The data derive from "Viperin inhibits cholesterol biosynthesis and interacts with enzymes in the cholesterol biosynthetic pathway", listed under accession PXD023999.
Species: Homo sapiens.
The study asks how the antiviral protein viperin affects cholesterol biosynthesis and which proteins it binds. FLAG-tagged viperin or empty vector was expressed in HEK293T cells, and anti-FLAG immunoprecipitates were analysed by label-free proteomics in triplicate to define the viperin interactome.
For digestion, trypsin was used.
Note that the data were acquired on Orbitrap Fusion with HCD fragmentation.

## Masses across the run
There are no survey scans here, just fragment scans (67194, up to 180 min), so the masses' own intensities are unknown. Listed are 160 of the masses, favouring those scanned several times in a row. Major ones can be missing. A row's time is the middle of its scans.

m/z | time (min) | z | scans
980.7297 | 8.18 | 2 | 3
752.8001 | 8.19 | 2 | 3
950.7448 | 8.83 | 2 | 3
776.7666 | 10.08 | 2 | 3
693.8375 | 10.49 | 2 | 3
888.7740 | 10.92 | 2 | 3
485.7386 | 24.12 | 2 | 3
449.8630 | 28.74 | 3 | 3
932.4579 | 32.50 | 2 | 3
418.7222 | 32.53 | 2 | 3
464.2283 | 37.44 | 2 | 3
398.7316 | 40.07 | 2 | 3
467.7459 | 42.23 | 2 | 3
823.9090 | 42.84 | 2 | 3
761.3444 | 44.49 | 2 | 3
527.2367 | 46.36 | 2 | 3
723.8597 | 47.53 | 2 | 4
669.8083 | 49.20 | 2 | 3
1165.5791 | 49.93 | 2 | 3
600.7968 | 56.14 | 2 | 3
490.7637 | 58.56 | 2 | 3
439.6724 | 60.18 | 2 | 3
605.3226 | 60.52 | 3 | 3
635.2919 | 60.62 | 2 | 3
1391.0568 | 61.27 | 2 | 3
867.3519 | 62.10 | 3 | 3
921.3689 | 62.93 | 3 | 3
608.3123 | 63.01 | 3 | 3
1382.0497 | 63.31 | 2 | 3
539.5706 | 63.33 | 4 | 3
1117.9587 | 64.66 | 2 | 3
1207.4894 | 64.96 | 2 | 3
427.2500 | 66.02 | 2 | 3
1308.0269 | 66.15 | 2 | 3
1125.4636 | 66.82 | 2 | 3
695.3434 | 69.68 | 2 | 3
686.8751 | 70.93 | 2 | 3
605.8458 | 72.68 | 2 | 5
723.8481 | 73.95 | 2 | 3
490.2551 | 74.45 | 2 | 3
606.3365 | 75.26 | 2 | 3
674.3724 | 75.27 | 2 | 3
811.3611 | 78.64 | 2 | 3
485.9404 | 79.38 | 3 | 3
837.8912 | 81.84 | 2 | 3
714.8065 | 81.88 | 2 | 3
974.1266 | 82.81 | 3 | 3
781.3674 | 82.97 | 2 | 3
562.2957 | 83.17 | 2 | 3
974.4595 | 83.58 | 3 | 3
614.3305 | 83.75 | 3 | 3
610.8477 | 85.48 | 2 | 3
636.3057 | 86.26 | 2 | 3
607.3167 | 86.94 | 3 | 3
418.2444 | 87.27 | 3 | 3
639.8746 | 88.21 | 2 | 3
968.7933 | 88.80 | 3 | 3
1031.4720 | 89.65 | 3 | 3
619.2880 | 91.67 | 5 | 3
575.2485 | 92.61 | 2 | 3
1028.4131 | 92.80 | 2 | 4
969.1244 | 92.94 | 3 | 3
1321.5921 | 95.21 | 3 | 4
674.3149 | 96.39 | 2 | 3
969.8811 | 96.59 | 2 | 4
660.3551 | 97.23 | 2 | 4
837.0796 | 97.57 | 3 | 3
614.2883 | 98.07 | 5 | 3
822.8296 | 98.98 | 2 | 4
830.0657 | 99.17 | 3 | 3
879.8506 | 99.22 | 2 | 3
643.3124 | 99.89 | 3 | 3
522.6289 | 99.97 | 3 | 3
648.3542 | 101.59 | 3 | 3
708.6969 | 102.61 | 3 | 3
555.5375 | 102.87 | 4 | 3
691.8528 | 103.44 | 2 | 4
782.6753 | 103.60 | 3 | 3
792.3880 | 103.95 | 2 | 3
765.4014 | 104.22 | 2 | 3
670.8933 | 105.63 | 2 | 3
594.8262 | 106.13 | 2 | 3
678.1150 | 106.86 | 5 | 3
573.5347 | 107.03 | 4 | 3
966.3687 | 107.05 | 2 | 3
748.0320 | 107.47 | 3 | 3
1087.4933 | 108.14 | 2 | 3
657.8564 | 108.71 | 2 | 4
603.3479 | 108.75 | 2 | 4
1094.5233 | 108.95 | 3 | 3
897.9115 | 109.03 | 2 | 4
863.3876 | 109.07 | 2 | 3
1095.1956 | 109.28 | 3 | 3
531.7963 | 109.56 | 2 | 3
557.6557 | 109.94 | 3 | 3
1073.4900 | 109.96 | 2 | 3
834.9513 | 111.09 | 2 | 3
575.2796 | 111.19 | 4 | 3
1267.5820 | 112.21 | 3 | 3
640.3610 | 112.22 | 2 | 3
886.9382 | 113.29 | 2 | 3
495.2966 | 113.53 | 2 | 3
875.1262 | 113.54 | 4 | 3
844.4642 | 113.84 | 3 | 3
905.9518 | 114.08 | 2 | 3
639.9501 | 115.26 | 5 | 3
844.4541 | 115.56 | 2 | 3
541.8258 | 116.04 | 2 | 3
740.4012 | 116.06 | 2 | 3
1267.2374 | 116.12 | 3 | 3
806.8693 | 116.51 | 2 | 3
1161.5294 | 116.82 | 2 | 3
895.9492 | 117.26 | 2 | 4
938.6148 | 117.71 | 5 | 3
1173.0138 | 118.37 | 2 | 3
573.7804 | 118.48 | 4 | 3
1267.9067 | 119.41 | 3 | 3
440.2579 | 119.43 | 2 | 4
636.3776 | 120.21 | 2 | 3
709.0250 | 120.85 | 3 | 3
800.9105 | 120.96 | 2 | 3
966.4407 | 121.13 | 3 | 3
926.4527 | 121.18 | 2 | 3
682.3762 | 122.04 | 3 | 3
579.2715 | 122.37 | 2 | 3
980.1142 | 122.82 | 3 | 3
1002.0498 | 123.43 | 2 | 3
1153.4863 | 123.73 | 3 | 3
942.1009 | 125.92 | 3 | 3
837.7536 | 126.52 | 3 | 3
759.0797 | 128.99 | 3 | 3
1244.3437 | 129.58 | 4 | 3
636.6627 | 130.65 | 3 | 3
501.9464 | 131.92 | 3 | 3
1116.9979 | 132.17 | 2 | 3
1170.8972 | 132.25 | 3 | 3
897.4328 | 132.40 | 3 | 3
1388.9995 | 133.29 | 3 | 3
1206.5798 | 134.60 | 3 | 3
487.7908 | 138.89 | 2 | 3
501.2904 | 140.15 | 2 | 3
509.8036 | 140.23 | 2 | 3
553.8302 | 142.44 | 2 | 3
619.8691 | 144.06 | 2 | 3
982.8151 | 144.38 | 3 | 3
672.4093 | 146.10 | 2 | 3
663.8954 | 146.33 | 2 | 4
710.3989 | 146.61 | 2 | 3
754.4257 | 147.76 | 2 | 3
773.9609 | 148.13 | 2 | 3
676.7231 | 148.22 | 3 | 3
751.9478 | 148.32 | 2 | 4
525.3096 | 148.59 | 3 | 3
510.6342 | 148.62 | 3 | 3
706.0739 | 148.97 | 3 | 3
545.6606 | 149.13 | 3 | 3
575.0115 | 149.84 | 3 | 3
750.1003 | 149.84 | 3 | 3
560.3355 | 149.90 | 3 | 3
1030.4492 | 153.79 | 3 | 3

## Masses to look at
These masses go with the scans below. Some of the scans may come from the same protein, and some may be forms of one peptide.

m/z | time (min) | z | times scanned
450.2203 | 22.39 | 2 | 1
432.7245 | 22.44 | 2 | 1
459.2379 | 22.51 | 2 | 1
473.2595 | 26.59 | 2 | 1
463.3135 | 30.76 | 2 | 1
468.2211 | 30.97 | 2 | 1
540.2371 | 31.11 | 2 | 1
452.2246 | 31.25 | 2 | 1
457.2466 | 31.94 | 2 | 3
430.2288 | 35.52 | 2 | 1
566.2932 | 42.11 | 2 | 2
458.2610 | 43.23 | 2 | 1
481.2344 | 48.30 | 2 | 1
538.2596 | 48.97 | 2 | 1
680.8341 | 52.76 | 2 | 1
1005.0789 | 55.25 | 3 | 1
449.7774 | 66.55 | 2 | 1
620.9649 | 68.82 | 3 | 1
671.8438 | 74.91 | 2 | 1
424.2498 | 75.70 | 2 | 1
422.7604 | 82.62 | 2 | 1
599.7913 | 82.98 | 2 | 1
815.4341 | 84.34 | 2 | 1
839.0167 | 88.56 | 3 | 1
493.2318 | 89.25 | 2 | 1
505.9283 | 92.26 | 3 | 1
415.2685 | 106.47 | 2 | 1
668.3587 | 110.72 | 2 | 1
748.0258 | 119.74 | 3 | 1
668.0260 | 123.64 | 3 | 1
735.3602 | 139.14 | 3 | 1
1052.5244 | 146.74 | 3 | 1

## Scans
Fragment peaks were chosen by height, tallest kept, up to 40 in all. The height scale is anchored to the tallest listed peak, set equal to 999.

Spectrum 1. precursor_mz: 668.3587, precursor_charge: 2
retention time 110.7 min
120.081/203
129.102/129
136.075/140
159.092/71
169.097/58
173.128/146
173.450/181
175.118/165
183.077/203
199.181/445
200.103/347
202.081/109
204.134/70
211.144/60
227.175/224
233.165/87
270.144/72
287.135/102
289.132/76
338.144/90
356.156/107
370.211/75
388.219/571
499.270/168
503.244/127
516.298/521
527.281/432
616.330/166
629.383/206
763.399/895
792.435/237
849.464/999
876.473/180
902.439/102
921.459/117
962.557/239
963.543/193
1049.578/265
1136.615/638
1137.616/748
Assignments: y1 at 175.118 | y4 at 516.298 | y5 at 629.383 | y6 at 792.435 | y7 at 849.464 | y8 at 962.557 | y9 at 1049.578 | y10 at 1136.615 | b2 at 200.103 | b3 at 287.135 | y2-NH3 at 289.132 | y4-NH3 at 499.270 | y6-NH3(2+) at 388.219 | b2-NH3 at 183.077 | b4-H2O at 356.156 | internal IP at 211.144 | imm. Y at 136.075 | y10 M+1 at 1137.616
Proposed peptides:
1. AQSSLGYIPLMR (secure, 99%)
Protein: Serine/threonine-protein kinase D2 (PRKD2, Q9BZL6)

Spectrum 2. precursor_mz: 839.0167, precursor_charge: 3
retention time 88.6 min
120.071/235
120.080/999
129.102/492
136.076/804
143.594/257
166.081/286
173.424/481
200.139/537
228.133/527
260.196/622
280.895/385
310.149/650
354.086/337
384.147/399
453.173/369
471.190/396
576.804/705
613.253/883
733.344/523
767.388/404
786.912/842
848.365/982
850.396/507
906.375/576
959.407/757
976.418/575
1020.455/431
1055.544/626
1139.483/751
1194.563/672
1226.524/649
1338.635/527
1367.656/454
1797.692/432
Assignments: y2 at 260.196 | y6 at 733.344 | y7 at 848.365 | y8 at 976.418 | y9 at 1139.483 | y10 at 1226.524 | b2 at 228.133 | b8 at 906.375 | y1-H2O at 129.102 | y8-NH3 at 959.407 | a2 at 200.139 | internal PDGN at 384.147 | imm. F at 120.080 | imm. Y at 136.076
Proposed peptides:
1. QVFESDEAPDGNSYQDDQDDLK (probable, 90%)
Protein: Dedicator of cytokinesis protein 7 (DOCK7, Q96N67)

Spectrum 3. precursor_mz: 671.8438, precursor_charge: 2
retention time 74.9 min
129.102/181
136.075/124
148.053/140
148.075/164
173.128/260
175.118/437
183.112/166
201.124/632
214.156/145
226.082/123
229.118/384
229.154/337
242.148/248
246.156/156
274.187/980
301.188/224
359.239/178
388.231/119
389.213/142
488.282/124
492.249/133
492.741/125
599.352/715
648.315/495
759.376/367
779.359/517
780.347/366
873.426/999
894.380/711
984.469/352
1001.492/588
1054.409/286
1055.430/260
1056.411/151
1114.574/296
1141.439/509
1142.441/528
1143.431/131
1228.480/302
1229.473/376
Assignments: y1 at 175.118 | y2 at 274.187 | y3 at 389.213 | y5 at 599.352 | y6 at 759.376 | y7 at 873.426 | y8 at 1001.492 | y9 at 1114.574 | b2 at 229.118 | y8-NH3 at 984.469 | y8-H2O(2+) at 492.249 | y8-NH3(2+) at 492.741 | a2 at 201.124 | internal IQ-CO at 214.156 | internal IQ at 242.148
Proposed peptides:
1. EVIQNC[Carbamidomethyl]PIDVR (secure, 99%)
Protein: Actin-related protein 3 (ACTR3, P61158) (or a close relative)

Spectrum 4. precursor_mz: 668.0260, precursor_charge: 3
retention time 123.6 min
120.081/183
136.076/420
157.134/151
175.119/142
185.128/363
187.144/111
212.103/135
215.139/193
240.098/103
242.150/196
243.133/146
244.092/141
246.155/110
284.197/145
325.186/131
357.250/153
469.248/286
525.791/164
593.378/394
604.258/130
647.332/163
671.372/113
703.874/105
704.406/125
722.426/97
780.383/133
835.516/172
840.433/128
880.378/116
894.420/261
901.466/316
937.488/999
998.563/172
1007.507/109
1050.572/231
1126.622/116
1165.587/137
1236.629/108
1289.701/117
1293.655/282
Assignments: y5 at 593.378 | y6 at 722.426 | y7 at 835.516 | y8 at 998.563 | y10 at 1126.622 | y11 at 1289.701 | y6-H2O at 704.406 | b2-H2O at 240.098 | imm. Y at 136.076
Proposed peptides:
1. EQLQTIYGAYLEPVLHK (probable, 90%)
Protein: Cytoplasmic dynein 2 heavy chain 1 (DYNC2H1, Q8NCM8)

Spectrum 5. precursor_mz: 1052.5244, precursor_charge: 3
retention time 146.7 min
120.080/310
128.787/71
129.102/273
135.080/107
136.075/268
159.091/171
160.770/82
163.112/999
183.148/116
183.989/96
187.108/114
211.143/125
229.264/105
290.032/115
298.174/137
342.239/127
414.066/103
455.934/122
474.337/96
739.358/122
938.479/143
Assignments: -
Proposed peptides: no peptide assigned

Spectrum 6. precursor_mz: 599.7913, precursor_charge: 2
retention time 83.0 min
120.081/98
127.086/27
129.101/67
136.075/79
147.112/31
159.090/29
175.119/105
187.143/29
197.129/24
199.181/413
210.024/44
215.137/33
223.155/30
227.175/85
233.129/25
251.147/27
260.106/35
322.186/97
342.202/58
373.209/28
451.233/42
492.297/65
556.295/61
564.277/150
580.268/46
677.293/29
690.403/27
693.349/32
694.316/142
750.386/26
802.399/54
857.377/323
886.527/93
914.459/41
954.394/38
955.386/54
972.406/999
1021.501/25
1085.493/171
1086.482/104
Assignments: y1 at 175.119 | y2 at 322.186 | y3 at 451.233 | y4 at 580.268 | y5 at 694.316 | y6 at 857.377 | y7 at 972.406 | y8 at 1085.493 | b2 at 227.175 | b3 at 342.202 | y5-NH3 at 677.293 | y7-H2O at 954.394 | y7-NH3 at 955.386 | a2 at 199.181 | imm. F at 120.081 | imm. Y at 136.075
Proposed peptides:
1. IIDYNEEFR (secure, 99%)
Protein: Cytoplasmic dynein 2 heavy chain 1 (DYNC2H1, Q8NCM8)

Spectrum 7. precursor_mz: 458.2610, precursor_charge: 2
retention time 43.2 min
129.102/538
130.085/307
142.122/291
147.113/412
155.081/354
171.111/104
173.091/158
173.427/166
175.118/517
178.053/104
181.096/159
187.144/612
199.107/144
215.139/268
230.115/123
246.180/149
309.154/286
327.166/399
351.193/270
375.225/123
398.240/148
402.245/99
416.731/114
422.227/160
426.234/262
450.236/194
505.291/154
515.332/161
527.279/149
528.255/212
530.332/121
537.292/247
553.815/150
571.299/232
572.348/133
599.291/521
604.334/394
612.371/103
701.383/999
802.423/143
Assignments: y1 at 147.113 | y3 at 375.225 | y5 at 604.334 | y6 at 701.383 | y6(2+) at 351.193 | y7 at 802.423 | b2 at 215.139 | y1-H2O at 129.102 | y1-NH3 at 130.085 | a2 at 187.144 | internal PTQ-H2O at 309.154 | internal PTQ at 327.166 | internal PTQV at 426.234
Proposed peptides:
1. ITPTQVEK (secure, 98%)
Protein: DNA-directed RNA polymerase III subunit RPC1 (POLR3A, O14802)

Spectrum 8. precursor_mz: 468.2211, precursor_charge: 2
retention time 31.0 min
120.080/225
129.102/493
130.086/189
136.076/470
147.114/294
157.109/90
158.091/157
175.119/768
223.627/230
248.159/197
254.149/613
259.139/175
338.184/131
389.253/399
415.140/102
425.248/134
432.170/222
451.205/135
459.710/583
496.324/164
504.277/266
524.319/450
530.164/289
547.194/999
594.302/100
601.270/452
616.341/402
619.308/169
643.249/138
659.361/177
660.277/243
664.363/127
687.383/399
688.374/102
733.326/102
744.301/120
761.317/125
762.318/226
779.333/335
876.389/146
Assignments: y1 at 175.119 | y3 at 389.253 | y4 at 504.277 | y5 at 619.308 | y6 at 779.333 | b3 at 432.170 | b4 at 547.194 | b5 at 660.277 | b6 at 761.317 | y1-H2O at 157.109 | y1-NH3 at 158.091 | y2-NH3 at 259.139 | y6-NH3 at 762.318 | b3-NH3 at 415.140 | b4-NH3 at 530.164 | b5-NH3 at 643.249 | b6-NH3 at 744.301 | a6 at 733.326 | prec-NH3(2+) at 459.710
Proposed peptides:
1. RC[Carbamidomethyl]DDLTR (secure, 99%)
Protein: Probable ATP-dependent RNA helicase DDX17 (DDX17, Q92841)

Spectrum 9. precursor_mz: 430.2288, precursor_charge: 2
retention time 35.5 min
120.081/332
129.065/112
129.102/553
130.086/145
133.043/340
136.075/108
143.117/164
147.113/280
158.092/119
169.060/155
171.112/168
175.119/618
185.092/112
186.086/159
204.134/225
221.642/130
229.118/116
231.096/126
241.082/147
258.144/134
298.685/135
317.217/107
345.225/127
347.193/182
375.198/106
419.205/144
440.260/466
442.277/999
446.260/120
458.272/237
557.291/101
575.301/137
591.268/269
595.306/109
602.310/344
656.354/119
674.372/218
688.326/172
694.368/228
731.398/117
Assignments: y1 at 147.113 | y3 at 347.193 | y4 at 446.260 | y5 at 575.301 | y6 at 674.372 | b2 at 186.086 | y1-H2O at 129.102 | y1-NH3 at 130.086 | y2-H2O at 258.144 | y5-H2O at 557.291 | y6-H2O at 656.354 | b2-NH3 at 169.060 | a2 at 158.092
Proposed peptides:
1. GQVEVAEK (secure, 99%)
Protein: Arsenite methyltransferase (AS3MT, Q9HBK9)

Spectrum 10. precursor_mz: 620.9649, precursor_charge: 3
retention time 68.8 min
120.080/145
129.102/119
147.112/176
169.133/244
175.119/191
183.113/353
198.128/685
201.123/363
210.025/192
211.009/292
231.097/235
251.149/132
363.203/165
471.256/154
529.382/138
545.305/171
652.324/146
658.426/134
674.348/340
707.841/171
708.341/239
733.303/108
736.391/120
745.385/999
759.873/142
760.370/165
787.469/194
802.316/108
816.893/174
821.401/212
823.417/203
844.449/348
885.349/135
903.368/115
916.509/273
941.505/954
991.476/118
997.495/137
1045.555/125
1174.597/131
Assignments: y1 at 147.112 | y4 at 529.382 | y5 at 658.426 | y6 at 787.469 | y7 at 916.509 | y8 at 1045.555 | y9 at 1174.597 | y10(2+) at 652.324 | y12(2+) at 759.873 | y13(2+) at 816.893 | y1-H2O at 129.102 | y11-NH3(2+) at 707.841 | a2 at 201.123 | y11-NH3(2+) M+1 at 708.341 | y12(2+) M+1 at 760.370
Proposed peptides:
1. EVNSQEEEEEELLRK (secure, 99%)
Protein: BRCA1-A complex subunit RAP80 (UIMC1, Q96RL1)

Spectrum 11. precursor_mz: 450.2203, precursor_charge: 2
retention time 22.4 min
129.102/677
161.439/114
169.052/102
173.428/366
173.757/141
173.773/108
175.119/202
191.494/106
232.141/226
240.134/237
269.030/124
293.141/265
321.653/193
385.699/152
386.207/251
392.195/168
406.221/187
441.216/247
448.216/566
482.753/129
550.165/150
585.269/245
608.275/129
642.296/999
Assignments: y1 at 175.119 | y2 at 232.141 | y4 at 448.216 | y5 at 585.269 | y5(2+) at 293.141 | y6 at 642.296 | y6(2+) at 321.653 | y7(2+) at 385.699 | b2-H2O at 240.134 | prec-H2O(2+) at 441.216
Proposed peptides:
1. EKGHSEGR (secure, 99%)
Protein: BRCA1-A complex subunit RAP80 (UIMC1, Q96RL1)

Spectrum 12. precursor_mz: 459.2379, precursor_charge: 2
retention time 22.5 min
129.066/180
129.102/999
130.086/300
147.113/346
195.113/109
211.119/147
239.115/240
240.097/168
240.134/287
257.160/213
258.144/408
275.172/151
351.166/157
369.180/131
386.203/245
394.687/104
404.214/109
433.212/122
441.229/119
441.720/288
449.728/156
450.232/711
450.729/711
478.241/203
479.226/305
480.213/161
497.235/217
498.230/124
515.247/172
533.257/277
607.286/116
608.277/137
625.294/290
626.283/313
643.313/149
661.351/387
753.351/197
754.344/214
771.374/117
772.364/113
Assignments: y1 at 147.113 | y2 at 275.172 | y3 at 404.214 | y4 at 533.257 | y5 at 661.351 | y1-H2O at 129.102 | y1-NH3 at 130.086 | y2-H2O at 257.160 | y2-NH3 at 258.144 | y3-H2O at 386.203 | y4-H2O at 515.247 | b2-H2O at 239.115 | b2-NH3 at 240.097 | b4-NH3 at 497.235 | b5-H2O at 625.294 | b5-NH3 at 626.283 | b6-H2O at 753.351 | b6-NH3 at 754.344 | prec-H2O(2+) at 450.232 | prec-NH3(2+) at 450.729
Proposed peptides:
1. QQKEEQK (secure, 99%)
Protein: Arginine and glutamate-rich protein 1 (ARGLU1, Q9NWB6)

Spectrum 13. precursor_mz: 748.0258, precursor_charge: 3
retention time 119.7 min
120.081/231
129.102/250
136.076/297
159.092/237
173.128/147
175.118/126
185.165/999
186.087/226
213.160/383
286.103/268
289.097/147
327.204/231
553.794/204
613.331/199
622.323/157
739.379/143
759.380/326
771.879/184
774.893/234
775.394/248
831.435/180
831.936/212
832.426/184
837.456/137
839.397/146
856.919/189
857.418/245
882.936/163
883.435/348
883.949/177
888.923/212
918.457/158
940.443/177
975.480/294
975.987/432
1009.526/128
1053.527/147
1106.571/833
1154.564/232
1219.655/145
Assignments: -
Proposed peptides: no reliable match

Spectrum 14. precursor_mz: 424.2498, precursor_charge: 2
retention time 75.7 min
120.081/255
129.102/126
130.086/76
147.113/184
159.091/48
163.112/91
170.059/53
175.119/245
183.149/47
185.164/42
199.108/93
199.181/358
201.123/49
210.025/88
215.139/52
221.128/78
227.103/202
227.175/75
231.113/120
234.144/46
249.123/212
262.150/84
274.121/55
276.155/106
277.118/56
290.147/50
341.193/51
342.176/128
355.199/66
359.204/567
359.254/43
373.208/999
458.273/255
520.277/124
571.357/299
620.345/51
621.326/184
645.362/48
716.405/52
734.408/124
Assignments: y1 at 147.113 | y2 at 276.155 | y3 at 373.208 | y4 at 520.277 | y5 at 621.326 | y6 at 734.408 | b2 at 227.175 | y1-H2O at 129.102 | y1-NH3 at 130.086 | y3-H2O at 355.199 | y6-H2O at 716.405 | a2 at 199.181 | internal PE-CO at 199.108 | internal LT at 215.139 | internal TF-CO at 221.128 | internal PE at 227.103 | internal TF-H2O at 231.113 | internal TF at 249.123 | imm. F at 120.081
Proposed peptides:
1. ILTFPEK (secure, 99%)
Protein: DNA-directed RNA polymerase III subunit RPC1 (POLR3A, O14802)

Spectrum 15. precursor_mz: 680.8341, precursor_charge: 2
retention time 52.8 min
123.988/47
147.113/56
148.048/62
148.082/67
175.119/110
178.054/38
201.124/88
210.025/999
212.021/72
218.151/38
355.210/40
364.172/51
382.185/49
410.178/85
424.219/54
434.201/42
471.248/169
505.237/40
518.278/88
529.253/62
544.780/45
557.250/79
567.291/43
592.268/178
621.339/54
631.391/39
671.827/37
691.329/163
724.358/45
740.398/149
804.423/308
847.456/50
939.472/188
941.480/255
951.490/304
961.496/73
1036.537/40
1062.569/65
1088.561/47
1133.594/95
Assignments: y1 at 175.119 | y4 at 434.201 | y5 at 505.237 | y6 at 592.268 | y7 at 691.329 | y8 at 804.423 | y9 at 951.490 | y10 at 1088.561 | y10(2+) at 544.780 | b4 at 410.178 | b5 at 557.250 | a4 at 382.185 | a5 at 529.253 | prec-H2O(2+) at 671.827
Proposed peptides:
1. ANSHFLVSAGSDR (secure, 99%)
Protein: General transcription factor 3C polypeptide 2 (GTF3C2, Q8WUA4)

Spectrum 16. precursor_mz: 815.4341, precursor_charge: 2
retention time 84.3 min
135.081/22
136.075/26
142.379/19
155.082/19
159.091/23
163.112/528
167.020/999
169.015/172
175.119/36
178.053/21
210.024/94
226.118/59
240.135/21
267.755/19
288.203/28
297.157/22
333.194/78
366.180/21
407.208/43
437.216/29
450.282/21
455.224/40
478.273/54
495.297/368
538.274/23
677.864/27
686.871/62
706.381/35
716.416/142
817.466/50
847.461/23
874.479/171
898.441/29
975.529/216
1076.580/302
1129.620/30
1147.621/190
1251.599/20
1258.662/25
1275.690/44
Assignments: y1 at 175.119 | y3 at 407.208 | y6 at 716.416 | y7 at 817.466 | y8 at 874.479 | y9 at 975.529 | y10 at 1076.580 | y11 at 1147.621 | y12 at 1275.690 | y13(2+) at 686.871 | y11-H2O at 1129.620 | y12-NH3 at 1258.662 | y13-H2O(2+) at 677.864 | y14-H2O(2+) at 706.381 | b3-H2O at 240.135 | internal PQA at 297.157
Proposed peptides:
1. VTGPQATTGTPLVTMR (secure, 99%)
Protein: Host cell factor 1 (HCFC1, P51610)

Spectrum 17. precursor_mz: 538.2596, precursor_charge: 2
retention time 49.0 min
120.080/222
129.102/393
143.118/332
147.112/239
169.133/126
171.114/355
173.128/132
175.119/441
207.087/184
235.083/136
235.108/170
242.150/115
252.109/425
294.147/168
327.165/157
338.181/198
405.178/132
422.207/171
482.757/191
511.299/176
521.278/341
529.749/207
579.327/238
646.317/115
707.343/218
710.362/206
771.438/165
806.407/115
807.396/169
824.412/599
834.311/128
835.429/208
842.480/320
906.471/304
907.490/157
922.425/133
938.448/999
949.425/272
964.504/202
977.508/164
Assignments: y1 at 175.119 | y5 at 579.327 | y6 at 710.362 | y7 at 824.412 | y8 at 938.448 | b2 at 252.109 | y7-H2O at 806.407 | y7-NH3 at 807.396 | b2-NH3 at 235.083 | prec-NH3(2+) at 529.749 | imm. F at 120.080
Proposed peptides:
1. HNNMASFVR (secure, 99%)
Protein: Heat shock factor protein 1 (HSF1, Q00613) (or a close relative)
Another precursor seems to contribute: VAASNIVQM[Oxidation]K/2 at m/z 538.79, with y1 at 147.112 | b2 at 171.114 | b3 at 242.150 | y2 at 294.147 | y3 at 422.207 | y4 at 521.278 | y7 at 835.429 | y8 at 906.471 | y9 at 977.508

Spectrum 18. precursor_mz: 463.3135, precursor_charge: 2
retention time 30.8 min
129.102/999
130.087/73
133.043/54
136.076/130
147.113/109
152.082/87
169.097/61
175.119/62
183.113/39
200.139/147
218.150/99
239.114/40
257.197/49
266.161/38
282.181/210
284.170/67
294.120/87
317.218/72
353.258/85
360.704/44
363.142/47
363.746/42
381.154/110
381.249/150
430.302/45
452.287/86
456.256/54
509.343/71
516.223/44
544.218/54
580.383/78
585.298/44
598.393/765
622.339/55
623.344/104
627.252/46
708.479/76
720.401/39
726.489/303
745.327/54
Assignments: y1 at 147.113 | y2 at 218.150 | y3 at 317.218 | y4 at 430.302 | y6 at 598.393 | y7 at 726.489 | y7(2+) at 363.746 | b2 at 200.139 | b7 at 708.479 | y1-H2O at 129.102 | y1-NH3 at 130.087 | b2-NH3 at 183.113 | internal PAL at 282.181 | internal PALV at 381.249 | internal PALVA at 452.287
Proposed peptides:
1. AKKPALVAK (secure, 99%)
Protein: Elongation factor 1-delta (EEF1D, P29692) (or a close relative)

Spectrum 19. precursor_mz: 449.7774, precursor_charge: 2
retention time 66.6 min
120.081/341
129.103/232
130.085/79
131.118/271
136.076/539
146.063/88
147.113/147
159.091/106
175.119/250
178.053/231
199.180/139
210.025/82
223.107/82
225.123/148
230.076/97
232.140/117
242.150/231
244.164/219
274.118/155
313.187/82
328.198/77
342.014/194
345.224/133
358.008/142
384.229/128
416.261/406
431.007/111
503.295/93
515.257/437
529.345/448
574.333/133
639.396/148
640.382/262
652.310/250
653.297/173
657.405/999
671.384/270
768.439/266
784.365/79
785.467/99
Assignments: y1 at 175.119 | y2 at 232.140 | y3 at 345.224 | y4 at 416.261 | y5 at 529.345 | y6 at 657.405 | y7 at 785.467 | b2 at 242.150 | y3-NH3 at 328.198 | y6-NH3 at 640.382 | y7-NH3 at 768.439 | b2-NH3 at 225.123 | internal QLA at 313.187
Proposed peptides:
1. LQQLALGR (secure, 99%)
Protein: RNA-binding protein 15 (RBM15, Q96T37)

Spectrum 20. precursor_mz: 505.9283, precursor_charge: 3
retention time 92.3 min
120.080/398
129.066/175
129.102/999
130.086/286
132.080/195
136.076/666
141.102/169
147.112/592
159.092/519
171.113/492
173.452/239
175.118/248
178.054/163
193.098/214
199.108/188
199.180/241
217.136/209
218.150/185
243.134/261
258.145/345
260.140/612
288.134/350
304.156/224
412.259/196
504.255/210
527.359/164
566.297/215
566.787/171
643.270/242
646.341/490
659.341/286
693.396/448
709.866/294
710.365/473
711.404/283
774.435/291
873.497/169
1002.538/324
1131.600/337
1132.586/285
Assignments: y1 at 147.112 | y5 at 646.341 | y6 at 774.435 | y7 at 873.497 | y8 at 1002.538 | y9 at 1131.600 | y9(2+) at 566.297 | y10(2+) at 659.341 | y11(2+) at 709.866 | b2 at 199.108 | b5 at 643.270 | y1-H2O at 129.102 | y1-NH3 at 130.086 | y2-H2O at 258.145 | a2 at 171.113 | imm. W at 159.092 | y11(2+) M+1 at 710.365
Proposed peptides:
1. PTWEEVKEQLEK (secure, 99%)
Protein: Protein FAM133B (FAM133B, Q5BKY9)

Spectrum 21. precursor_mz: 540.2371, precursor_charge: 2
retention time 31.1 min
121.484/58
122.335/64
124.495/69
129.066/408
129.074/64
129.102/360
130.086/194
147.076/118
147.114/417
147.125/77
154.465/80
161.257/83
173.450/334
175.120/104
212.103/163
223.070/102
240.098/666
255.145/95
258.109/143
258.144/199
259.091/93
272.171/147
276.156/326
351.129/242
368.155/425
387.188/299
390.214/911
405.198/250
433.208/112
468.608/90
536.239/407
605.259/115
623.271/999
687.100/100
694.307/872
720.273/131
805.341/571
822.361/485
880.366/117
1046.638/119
Assignments: y1 at 147.114 | y2 at 276.156 | y3 at 405.198 | y4 at 536.239 | y5 at 623.271 | y6 at 694.307 | y7 at 822.361 | b2 at 258.109 | y1-H2O at 129.102 | y1-NH3 at 130.086 | y2-H2O at 258.144 | y3-H2O at 387.188 | y5-H2O at 605.259 | y7-NH3 at 805.341 | b2-H2O at 240.098 | b3-H2O at 368.155 | internal EE at 259.091
Proposed peptides:
1. EQQASMEEK (secure, 99%)
Protein: Nucleoprotein TPR (TPR, P12270)

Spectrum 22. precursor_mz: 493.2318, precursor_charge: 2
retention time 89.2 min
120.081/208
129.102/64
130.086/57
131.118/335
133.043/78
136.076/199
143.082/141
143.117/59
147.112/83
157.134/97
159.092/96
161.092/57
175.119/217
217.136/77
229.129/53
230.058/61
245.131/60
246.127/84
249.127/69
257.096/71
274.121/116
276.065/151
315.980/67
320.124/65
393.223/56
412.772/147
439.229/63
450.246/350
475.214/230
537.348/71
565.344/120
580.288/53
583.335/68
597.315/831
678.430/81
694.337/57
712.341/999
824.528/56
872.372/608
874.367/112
Assignments: y1 at 175.119 | y3 at 393.223 | y4 at 450.246 | y5 at 597.315 | y6 at 712.341 | y7 at 872.372 | b2 at 274.121 | y2-NH3 at 229.129 | y5-NH3 at 580.288 | y6-H2O at 694.337 | a2 at 246.127 | internal C[Carbamidomethyl]D at 276.065 | internal DFG at 320.124 | imm. F at 120.081 | imm. C(cam) at 133.043
Proposed peptides:
1. LC[Carbamidomethyl]DFGFAR (secure, 99%)
Protein: Serine/threonine-protein kinase D2 (PRKD2, Q9BZL6) (or a close relative)

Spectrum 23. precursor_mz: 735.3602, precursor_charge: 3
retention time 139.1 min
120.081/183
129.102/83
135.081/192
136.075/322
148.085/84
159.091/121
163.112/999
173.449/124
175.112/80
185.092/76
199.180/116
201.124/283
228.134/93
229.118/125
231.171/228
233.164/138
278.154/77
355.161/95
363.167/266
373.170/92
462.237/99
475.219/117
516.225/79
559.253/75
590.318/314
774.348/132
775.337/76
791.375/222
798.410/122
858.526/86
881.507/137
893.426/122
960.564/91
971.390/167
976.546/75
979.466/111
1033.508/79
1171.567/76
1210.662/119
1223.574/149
Assignments: y2 at 231.171 | b3 at 363.167 | b4 at 462.237 | b7 at 791.375 | b7-NH3 at 774.348 | imm. Y at 136.075
Proposed peptides:
1. YAQVTNNPENDGC[Carbamidomethyl]INAVLLV (uncertain, 60%)
Protein: Ribosome biogenesis protein NSA2 homolog (NSA2, O95478), if the peptide is right

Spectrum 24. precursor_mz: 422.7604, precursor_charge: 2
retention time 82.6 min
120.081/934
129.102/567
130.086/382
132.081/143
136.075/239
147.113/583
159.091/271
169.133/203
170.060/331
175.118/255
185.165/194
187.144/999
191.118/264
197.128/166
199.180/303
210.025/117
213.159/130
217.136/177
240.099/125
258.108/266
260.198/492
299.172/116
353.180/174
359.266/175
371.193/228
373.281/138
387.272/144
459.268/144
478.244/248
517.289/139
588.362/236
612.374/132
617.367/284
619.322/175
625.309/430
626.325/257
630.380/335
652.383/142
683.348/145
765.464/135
Assignments: y1 at 147.113 | y2 at 260.198 | y3 at 373.281 | y5 at 630.380 | y1-H2O at 129.102 | y1-NH3 at 130.086 | y5-H2O at 612.374 | b2-H2O at 197.128 | a2 at 187.144 | internal LEQ-H2O at 353.180 | internal LEQ at 371.193
Proposed peptides:
1. TLEQLLK (probable, 95%)
Protein: Cytoplasmic dynein 2 heavy chain 1 (DYNC2H1, Q8NCM8)

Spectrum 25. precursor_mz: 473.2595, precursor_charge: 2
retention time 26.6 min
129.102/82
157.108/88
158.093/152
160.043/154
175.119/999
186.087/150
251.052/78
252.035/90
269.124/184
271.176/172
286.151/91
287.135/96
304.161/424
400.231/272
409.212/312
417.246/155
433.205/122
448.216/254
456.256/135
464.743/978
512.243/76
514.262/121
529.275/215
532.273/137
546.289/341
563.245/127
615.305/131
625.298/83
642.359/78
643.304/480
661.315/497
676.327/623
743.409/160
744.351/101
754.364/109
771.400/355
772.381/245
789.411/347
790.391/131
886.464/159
Assignments: y1 at 175.119 | y2 at 304.161 | y3 at 417.246 | y4 at 546.289 | y5 at 661.315 | y6 at 789.411 | b3 at 400.231 | b4 at 529.275 | b5 at 642.359 | b6 at 771.400 | y1-H2O at 157.108 | y1-NH3 at 158.093 | y2-H2O at 286.151 | y2-NH3 at 287.135 | y5-H2O at 643.304 | y6-NH3 at 772.381 | b4-NH3 at 512.243 | a6 at 743.409 | prec-NH3(2+) at 464.743
Proposed peptides:
1. RKDEIER (secure, 99%)
Protein: Arginine and glutamate-rich protein 1 (ARGLU1, Q9NWB6)

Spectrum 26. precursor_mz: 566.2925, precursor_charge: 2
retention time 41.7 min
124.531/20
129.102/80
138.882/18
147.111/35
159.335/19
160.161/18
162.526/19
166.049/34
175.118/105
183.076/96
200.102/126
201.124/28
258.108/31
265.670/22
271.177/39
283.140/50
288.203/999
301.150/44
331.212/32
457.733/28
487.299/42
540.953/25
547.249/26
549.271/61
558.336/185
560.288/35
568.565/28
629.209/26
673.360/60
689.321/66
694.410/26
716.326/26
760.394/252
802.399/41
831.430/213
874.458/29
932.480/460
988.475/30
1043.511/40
Assignments: y1 at 175.118 | y3 at 331.212 | y5 at 487.299 | y6 at 558.336 | y7 at 673.360 | y8 at 760.394 | y9 at 831.430 | y10 at 932.480 | b2 at 200.102 | b3 at 301.150 | y10-H2O(2+) at 457.733 | y11-NH3 at 1043.511 | b2-NH3 at 183.076 | b3-H2O at 283.140
Proposed peptides:
1. AQTASDAGVGVR (secure, 99%)
Protein: Endoribonuclease Dicer (DICER1, Q9UPY3)

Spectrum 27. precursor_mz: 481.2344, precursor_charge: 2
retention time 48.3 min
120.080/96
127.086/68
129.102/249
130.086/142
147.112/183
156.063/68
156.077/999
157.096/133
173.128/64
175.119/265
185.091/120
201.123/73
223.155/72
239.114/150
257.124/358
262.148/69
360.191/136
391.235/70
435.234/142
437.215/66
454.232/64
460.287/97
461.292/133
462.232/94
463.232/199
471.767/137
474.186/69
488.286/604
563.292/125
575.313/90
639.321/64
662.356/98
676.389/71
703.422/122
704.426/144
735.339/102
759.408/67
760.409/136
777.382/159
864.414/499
Assignments: y1 at 147.112 | y3 at 391.235 | y4 at 488.286 | y5 at 575.313 | y6 at 662.356 | y7 at 777.382 | y8 at 864.414 | b2 at 185.091 | b5 at 474.186 | y1-H2O at 129.102 | y1-NH3 at 130.086 | a2 at 157.096 | imm. F at 120.080
Proposed peptides:
1. PSDSSPPFK (secure, 99%)
Protein: Cytosolic phospholipase A2 (PLA2G4A, P47712)

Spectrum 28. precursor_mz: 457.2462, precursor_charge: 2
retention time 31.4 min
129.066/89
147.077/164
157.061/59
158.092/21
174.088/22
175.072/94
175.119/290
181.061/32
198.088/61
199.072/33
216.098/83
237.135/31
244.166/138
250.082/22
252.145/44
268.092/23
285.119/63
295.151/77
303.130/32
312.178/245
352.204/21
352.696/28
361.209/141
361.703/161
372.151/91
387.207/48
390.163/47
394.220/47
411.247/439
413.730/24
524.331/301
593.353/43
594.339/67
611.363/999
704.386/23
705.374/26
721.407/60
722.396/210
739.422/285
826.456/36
Assignments: y1 at 175.119 | y2 at 312.178 | y3 at 411.247 | y4 at 524.331 | y6 at 739.422 | y7 at 826.456 | y7(2+) at 413.730 | b2 at 175.072 | b4 at 390.163 | y1-NH3 at 158.092 | y2-NH3 at 295.151 | y3-NH3 at 394.220 | y6-H2O at 721.407 | y6-NH3 at 722.396 | y6-H2O(2+) at 361.209 | y6-NH3(2+) at 361.703 | b2-H2O at 157.061 | b4-H2O at 372.151 | a2 at 147.077 | internal NT-H2O at 198.088 | internal NT at 216.098 | internal VH at 237.135 | internal SNT-H2O at 285.119 | internal SNT at 303.130
Proposed peptides:
1. SSNTLVHR (favoured, 75%)

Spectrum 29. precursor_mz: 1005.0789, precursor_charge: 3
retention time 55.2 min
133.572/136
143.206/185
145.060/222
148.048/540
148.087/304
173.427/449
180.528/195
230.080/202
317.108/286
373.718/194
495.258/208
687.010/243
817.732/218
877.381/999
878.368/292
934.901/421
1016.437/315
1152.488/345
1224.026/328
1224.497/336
Assignments: y4 at 495.258 | y20(2+) at 877.381 | y21(2+) at 934.901 | y22(2+) at 1016.437 | y26(2+) at 1152.488 | y28(2+) at 1224.497 | b2 at 145.060
Proposed peptides:
1. SGGNSYGSGGASYN[Deamidated]PGSHGGYGGGSGGGSSYQGK (uncertain, 50%)
2. SGGN[Deamidated]SYGSGGASYNPGSHGGYGGGSGGGSSYQGK (outside chance, 10%)
Localization is not certain.
Protein: Interleukin enhancer-binding factor 3 (ILF3, Q12906), if the peptide is right

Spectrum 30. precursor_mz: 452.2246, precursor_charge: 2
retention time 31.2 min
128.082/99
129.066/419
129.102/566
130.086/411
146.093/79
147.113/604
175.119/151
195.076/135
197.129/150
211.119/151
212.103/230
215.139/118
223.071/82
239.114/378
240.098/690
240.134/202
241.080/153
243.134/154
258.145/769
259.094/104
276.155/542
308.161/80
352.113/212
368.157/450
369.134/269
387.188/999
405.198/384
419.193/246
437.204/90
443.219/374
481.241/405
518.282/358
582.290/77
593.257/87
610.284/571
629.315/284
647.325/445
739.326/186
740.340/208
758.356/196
Assignments: y1 at 147.113 | y2 at 276.155 | y3 at 405.198 | y4 at 518.282 | y5 at 647.325 | y1-H2O at 129.102 | y1-NH3 at 130.086 | y2-H2O at 258.145 | y3-H2O at 387.188 | y5-H2O at 629.315 | y6-NH3 at 758.356 | b2-H2O at 239.114 | b2-NH3 at 240.098 | b3-H2O at 368.157 | b4-H2O at 481.241 | b5-H2O at 610.284 | b6-H2O at 739.326 | prec-H2O(2+) at 443.219 | internal EI-CO at 215.139 | internal EE-H2O at 241.080 | internal EI at 243.134 | internal EE at 259.094
Proposed peptides:
1. QQEIEEK (secure, 99%)
Protein: Arginine and glutamate-rich protein 1 (ARGLU1, Q9NWB6)

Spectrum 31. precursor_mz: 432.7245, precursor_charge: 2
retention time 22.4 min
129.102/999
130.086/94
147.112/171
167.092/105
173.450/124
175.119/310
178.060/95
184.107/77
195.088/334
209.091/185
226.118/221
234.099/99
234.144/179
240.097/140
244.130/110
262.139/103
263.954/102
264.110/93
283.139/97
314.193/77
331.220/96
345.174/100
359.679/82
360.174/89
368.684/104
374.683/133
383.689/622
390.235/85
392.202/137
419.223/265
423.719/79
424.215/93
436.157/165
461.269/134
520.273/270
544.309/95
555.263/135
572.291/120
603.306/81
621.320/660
Assignments: y1 at 147.112 | y2 at 234.144 | y4 at 419.223 | y5 at 520.273 | y6 at 621.320 | b2 at 244.130 | b3 at 345.174 | b7(2+) at 359.679 | y1-H2O at 129.102 | y1-NH3 at 130.086 | y6-H2O at 603.306 | b2-H2O at 226.118 | prec-H2O(2+) at 423.719 | prec-NH3(2+) at 424.215
Proposed peptides:
1. DKTTGQSK (secure, 99%)
Protein: Eukaryotic translation initiation factor 3 subunit G (EIF3G, O75821)

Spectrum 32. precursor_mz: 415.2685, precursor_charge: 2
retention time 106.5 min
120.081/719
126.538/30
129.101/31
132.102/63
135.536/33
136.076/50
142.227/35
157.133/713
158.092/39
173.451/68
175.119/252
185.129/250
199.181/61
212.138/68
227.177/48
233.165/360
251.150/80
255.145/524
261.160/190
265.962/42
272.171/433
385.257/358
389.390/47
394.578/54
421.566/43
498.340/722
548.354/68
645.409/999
Assignments: y1 at 175.119 | y2 at 272.171 | y3 at 385.257 | y4 at 498.340 | y5 at 645.409 | b2 at 185.129 | y1-NH3 at 158.092 | y2-NH3 at 255.145 | a2 at 157.133 | internal LI-CO at 199.181 | internal LI at 227.177 | internal LF-CO at 233.165 | internal LF at 261.160 | imm. F at 120.081
Proposed peptides:
1. ALFLIPR (uncertain, 60%)
2. ALLFIPR (uncertain, 40%)
More than one peptide fits the precursor and some of the fragments.
Protein: TRAF2 and NCK-interacting protein kinase (TNIK, Q9UKE5) (or a close relative), if the peptide is right

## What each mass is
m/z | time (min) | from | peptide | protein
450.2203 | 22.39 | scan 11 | EKGHSEGR | UIMC1
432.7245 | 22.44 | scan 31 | DKTTGQSK | EIF3G
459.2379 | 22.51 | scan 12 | QQKEEQK | ARGLU1
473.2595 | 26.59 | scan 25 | RKDEIER | ARGLU1
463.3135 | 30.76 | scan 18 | AKKPALVAK | EEF1D (or a close relative)
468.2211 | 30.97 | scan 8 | RC[Carbamidomethyl]DDLTR | DDX17
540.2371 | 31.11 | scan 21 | EQQASMEEK | TPR
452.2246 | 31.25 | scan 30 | QQEIEEK | ARGLU1
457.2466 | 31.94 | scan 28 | SSNTLVHR (uncertain) | -
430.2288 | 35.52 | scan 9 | GQVEVAEK | AS3MT
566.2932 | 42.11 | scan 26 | AQTASDAGVGVR | DICER1
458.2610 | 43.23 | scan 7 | ITPTQVEK | POLR3A
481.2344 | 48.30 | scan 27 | PSDSSPPFK | PLA2G4A
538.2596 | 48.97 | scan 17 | HNNMASFVR | HSF1 (or a close relative)
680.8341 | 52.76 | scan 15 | ANSHFLVSAGSDR | GTF3C2
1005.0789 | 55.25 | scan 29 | SGGNSYGSGGASYN[Deamidated]PGSHGGYGGGSGGGSSYQGK (uncertain) | ILF3, if the peptide is right
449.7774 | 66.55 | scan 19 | LQQLALGR | RBM15
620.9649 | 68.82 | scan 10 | EVNSQEEEEEELLRK | UIMC1
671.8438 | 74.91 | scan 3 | EVIQNC[Carbamidomethyl]PIDVR | ACTR3 (or a close relative)
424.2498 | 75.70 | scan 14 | ILTFPEK | POLR3A
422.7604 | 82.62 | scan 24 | TLEQLLK | DYNC2H1
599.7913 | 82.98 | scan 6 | IIDYNEEFR | DYNC2H1
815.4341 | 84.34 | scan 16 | VTGPQATTGTPLVTMR | HCFC1
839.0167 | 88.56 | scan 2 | QVFESDEAPDGNSYQDDQDDLK | DOCK7
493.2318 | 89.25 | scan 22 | LC[Carbamidomethyl]DFGFAR | PRKD2 (or a close relative)
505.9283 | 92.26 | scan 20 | PTWEEVKEQLEK | FAM133B
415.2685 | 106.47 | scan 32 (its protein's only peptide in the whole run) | ALFLIPR (uncertain) | TNIK (or a close relative), if the peptide is right (rests on one peptide)
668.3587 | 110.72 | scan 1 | AQSSLGYIPLMR | PRKD2
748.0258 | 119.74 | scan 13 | unassigned | -
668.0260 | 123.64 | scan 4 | EQLQTIYGAYLEPVLHK | DYNC2H1
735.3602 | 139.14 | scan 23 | YAQVTNNPENDGC[Carbamidomethyl]INAVLLV (uncertain) | NSA2, if the peptide is right
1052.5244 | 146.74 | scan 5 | unassigned | -

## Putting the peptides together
- Scans 1 and 22: 2 peptides of Serine/threonine-protein kinase D2 (PRKD2, Q9BZL6). These scans cover residues 372-383 and 693-700 of its 878 residues. 1 of the peptides could also come from a close relative.
- Scans 4, 6 and 24: 3 peptides of Cytoplasmic dynein 2 heavy chain 1 (DYNC2H1, Q8NCM8). These scans cover residues 1510-1516, 2436-2452 and 3359-3367 of its 4307 residues.
- Scans 7 and 14: 2 peptides of DNA-directed RNA polymerase III subunit RPC1 (POLR3A, O14802). These scans cover residues 389-395 and 1006-1013 of its 1390 residues.
- Scans 10 and 11: 2 peptides of BRCA1-A complex subunit RAP80 (UIMC1, Q96RL1). These scans cover residues 98-112 and 617-624 of its 719 residues.
- Scans 12, 25 and 30: 3 peptides of Arginine and glutamate-rich protein 1 (ARGLU1, Q9NWB6). These scans cover residues 118-124, 149-155 and 247-253 of its 273 residues.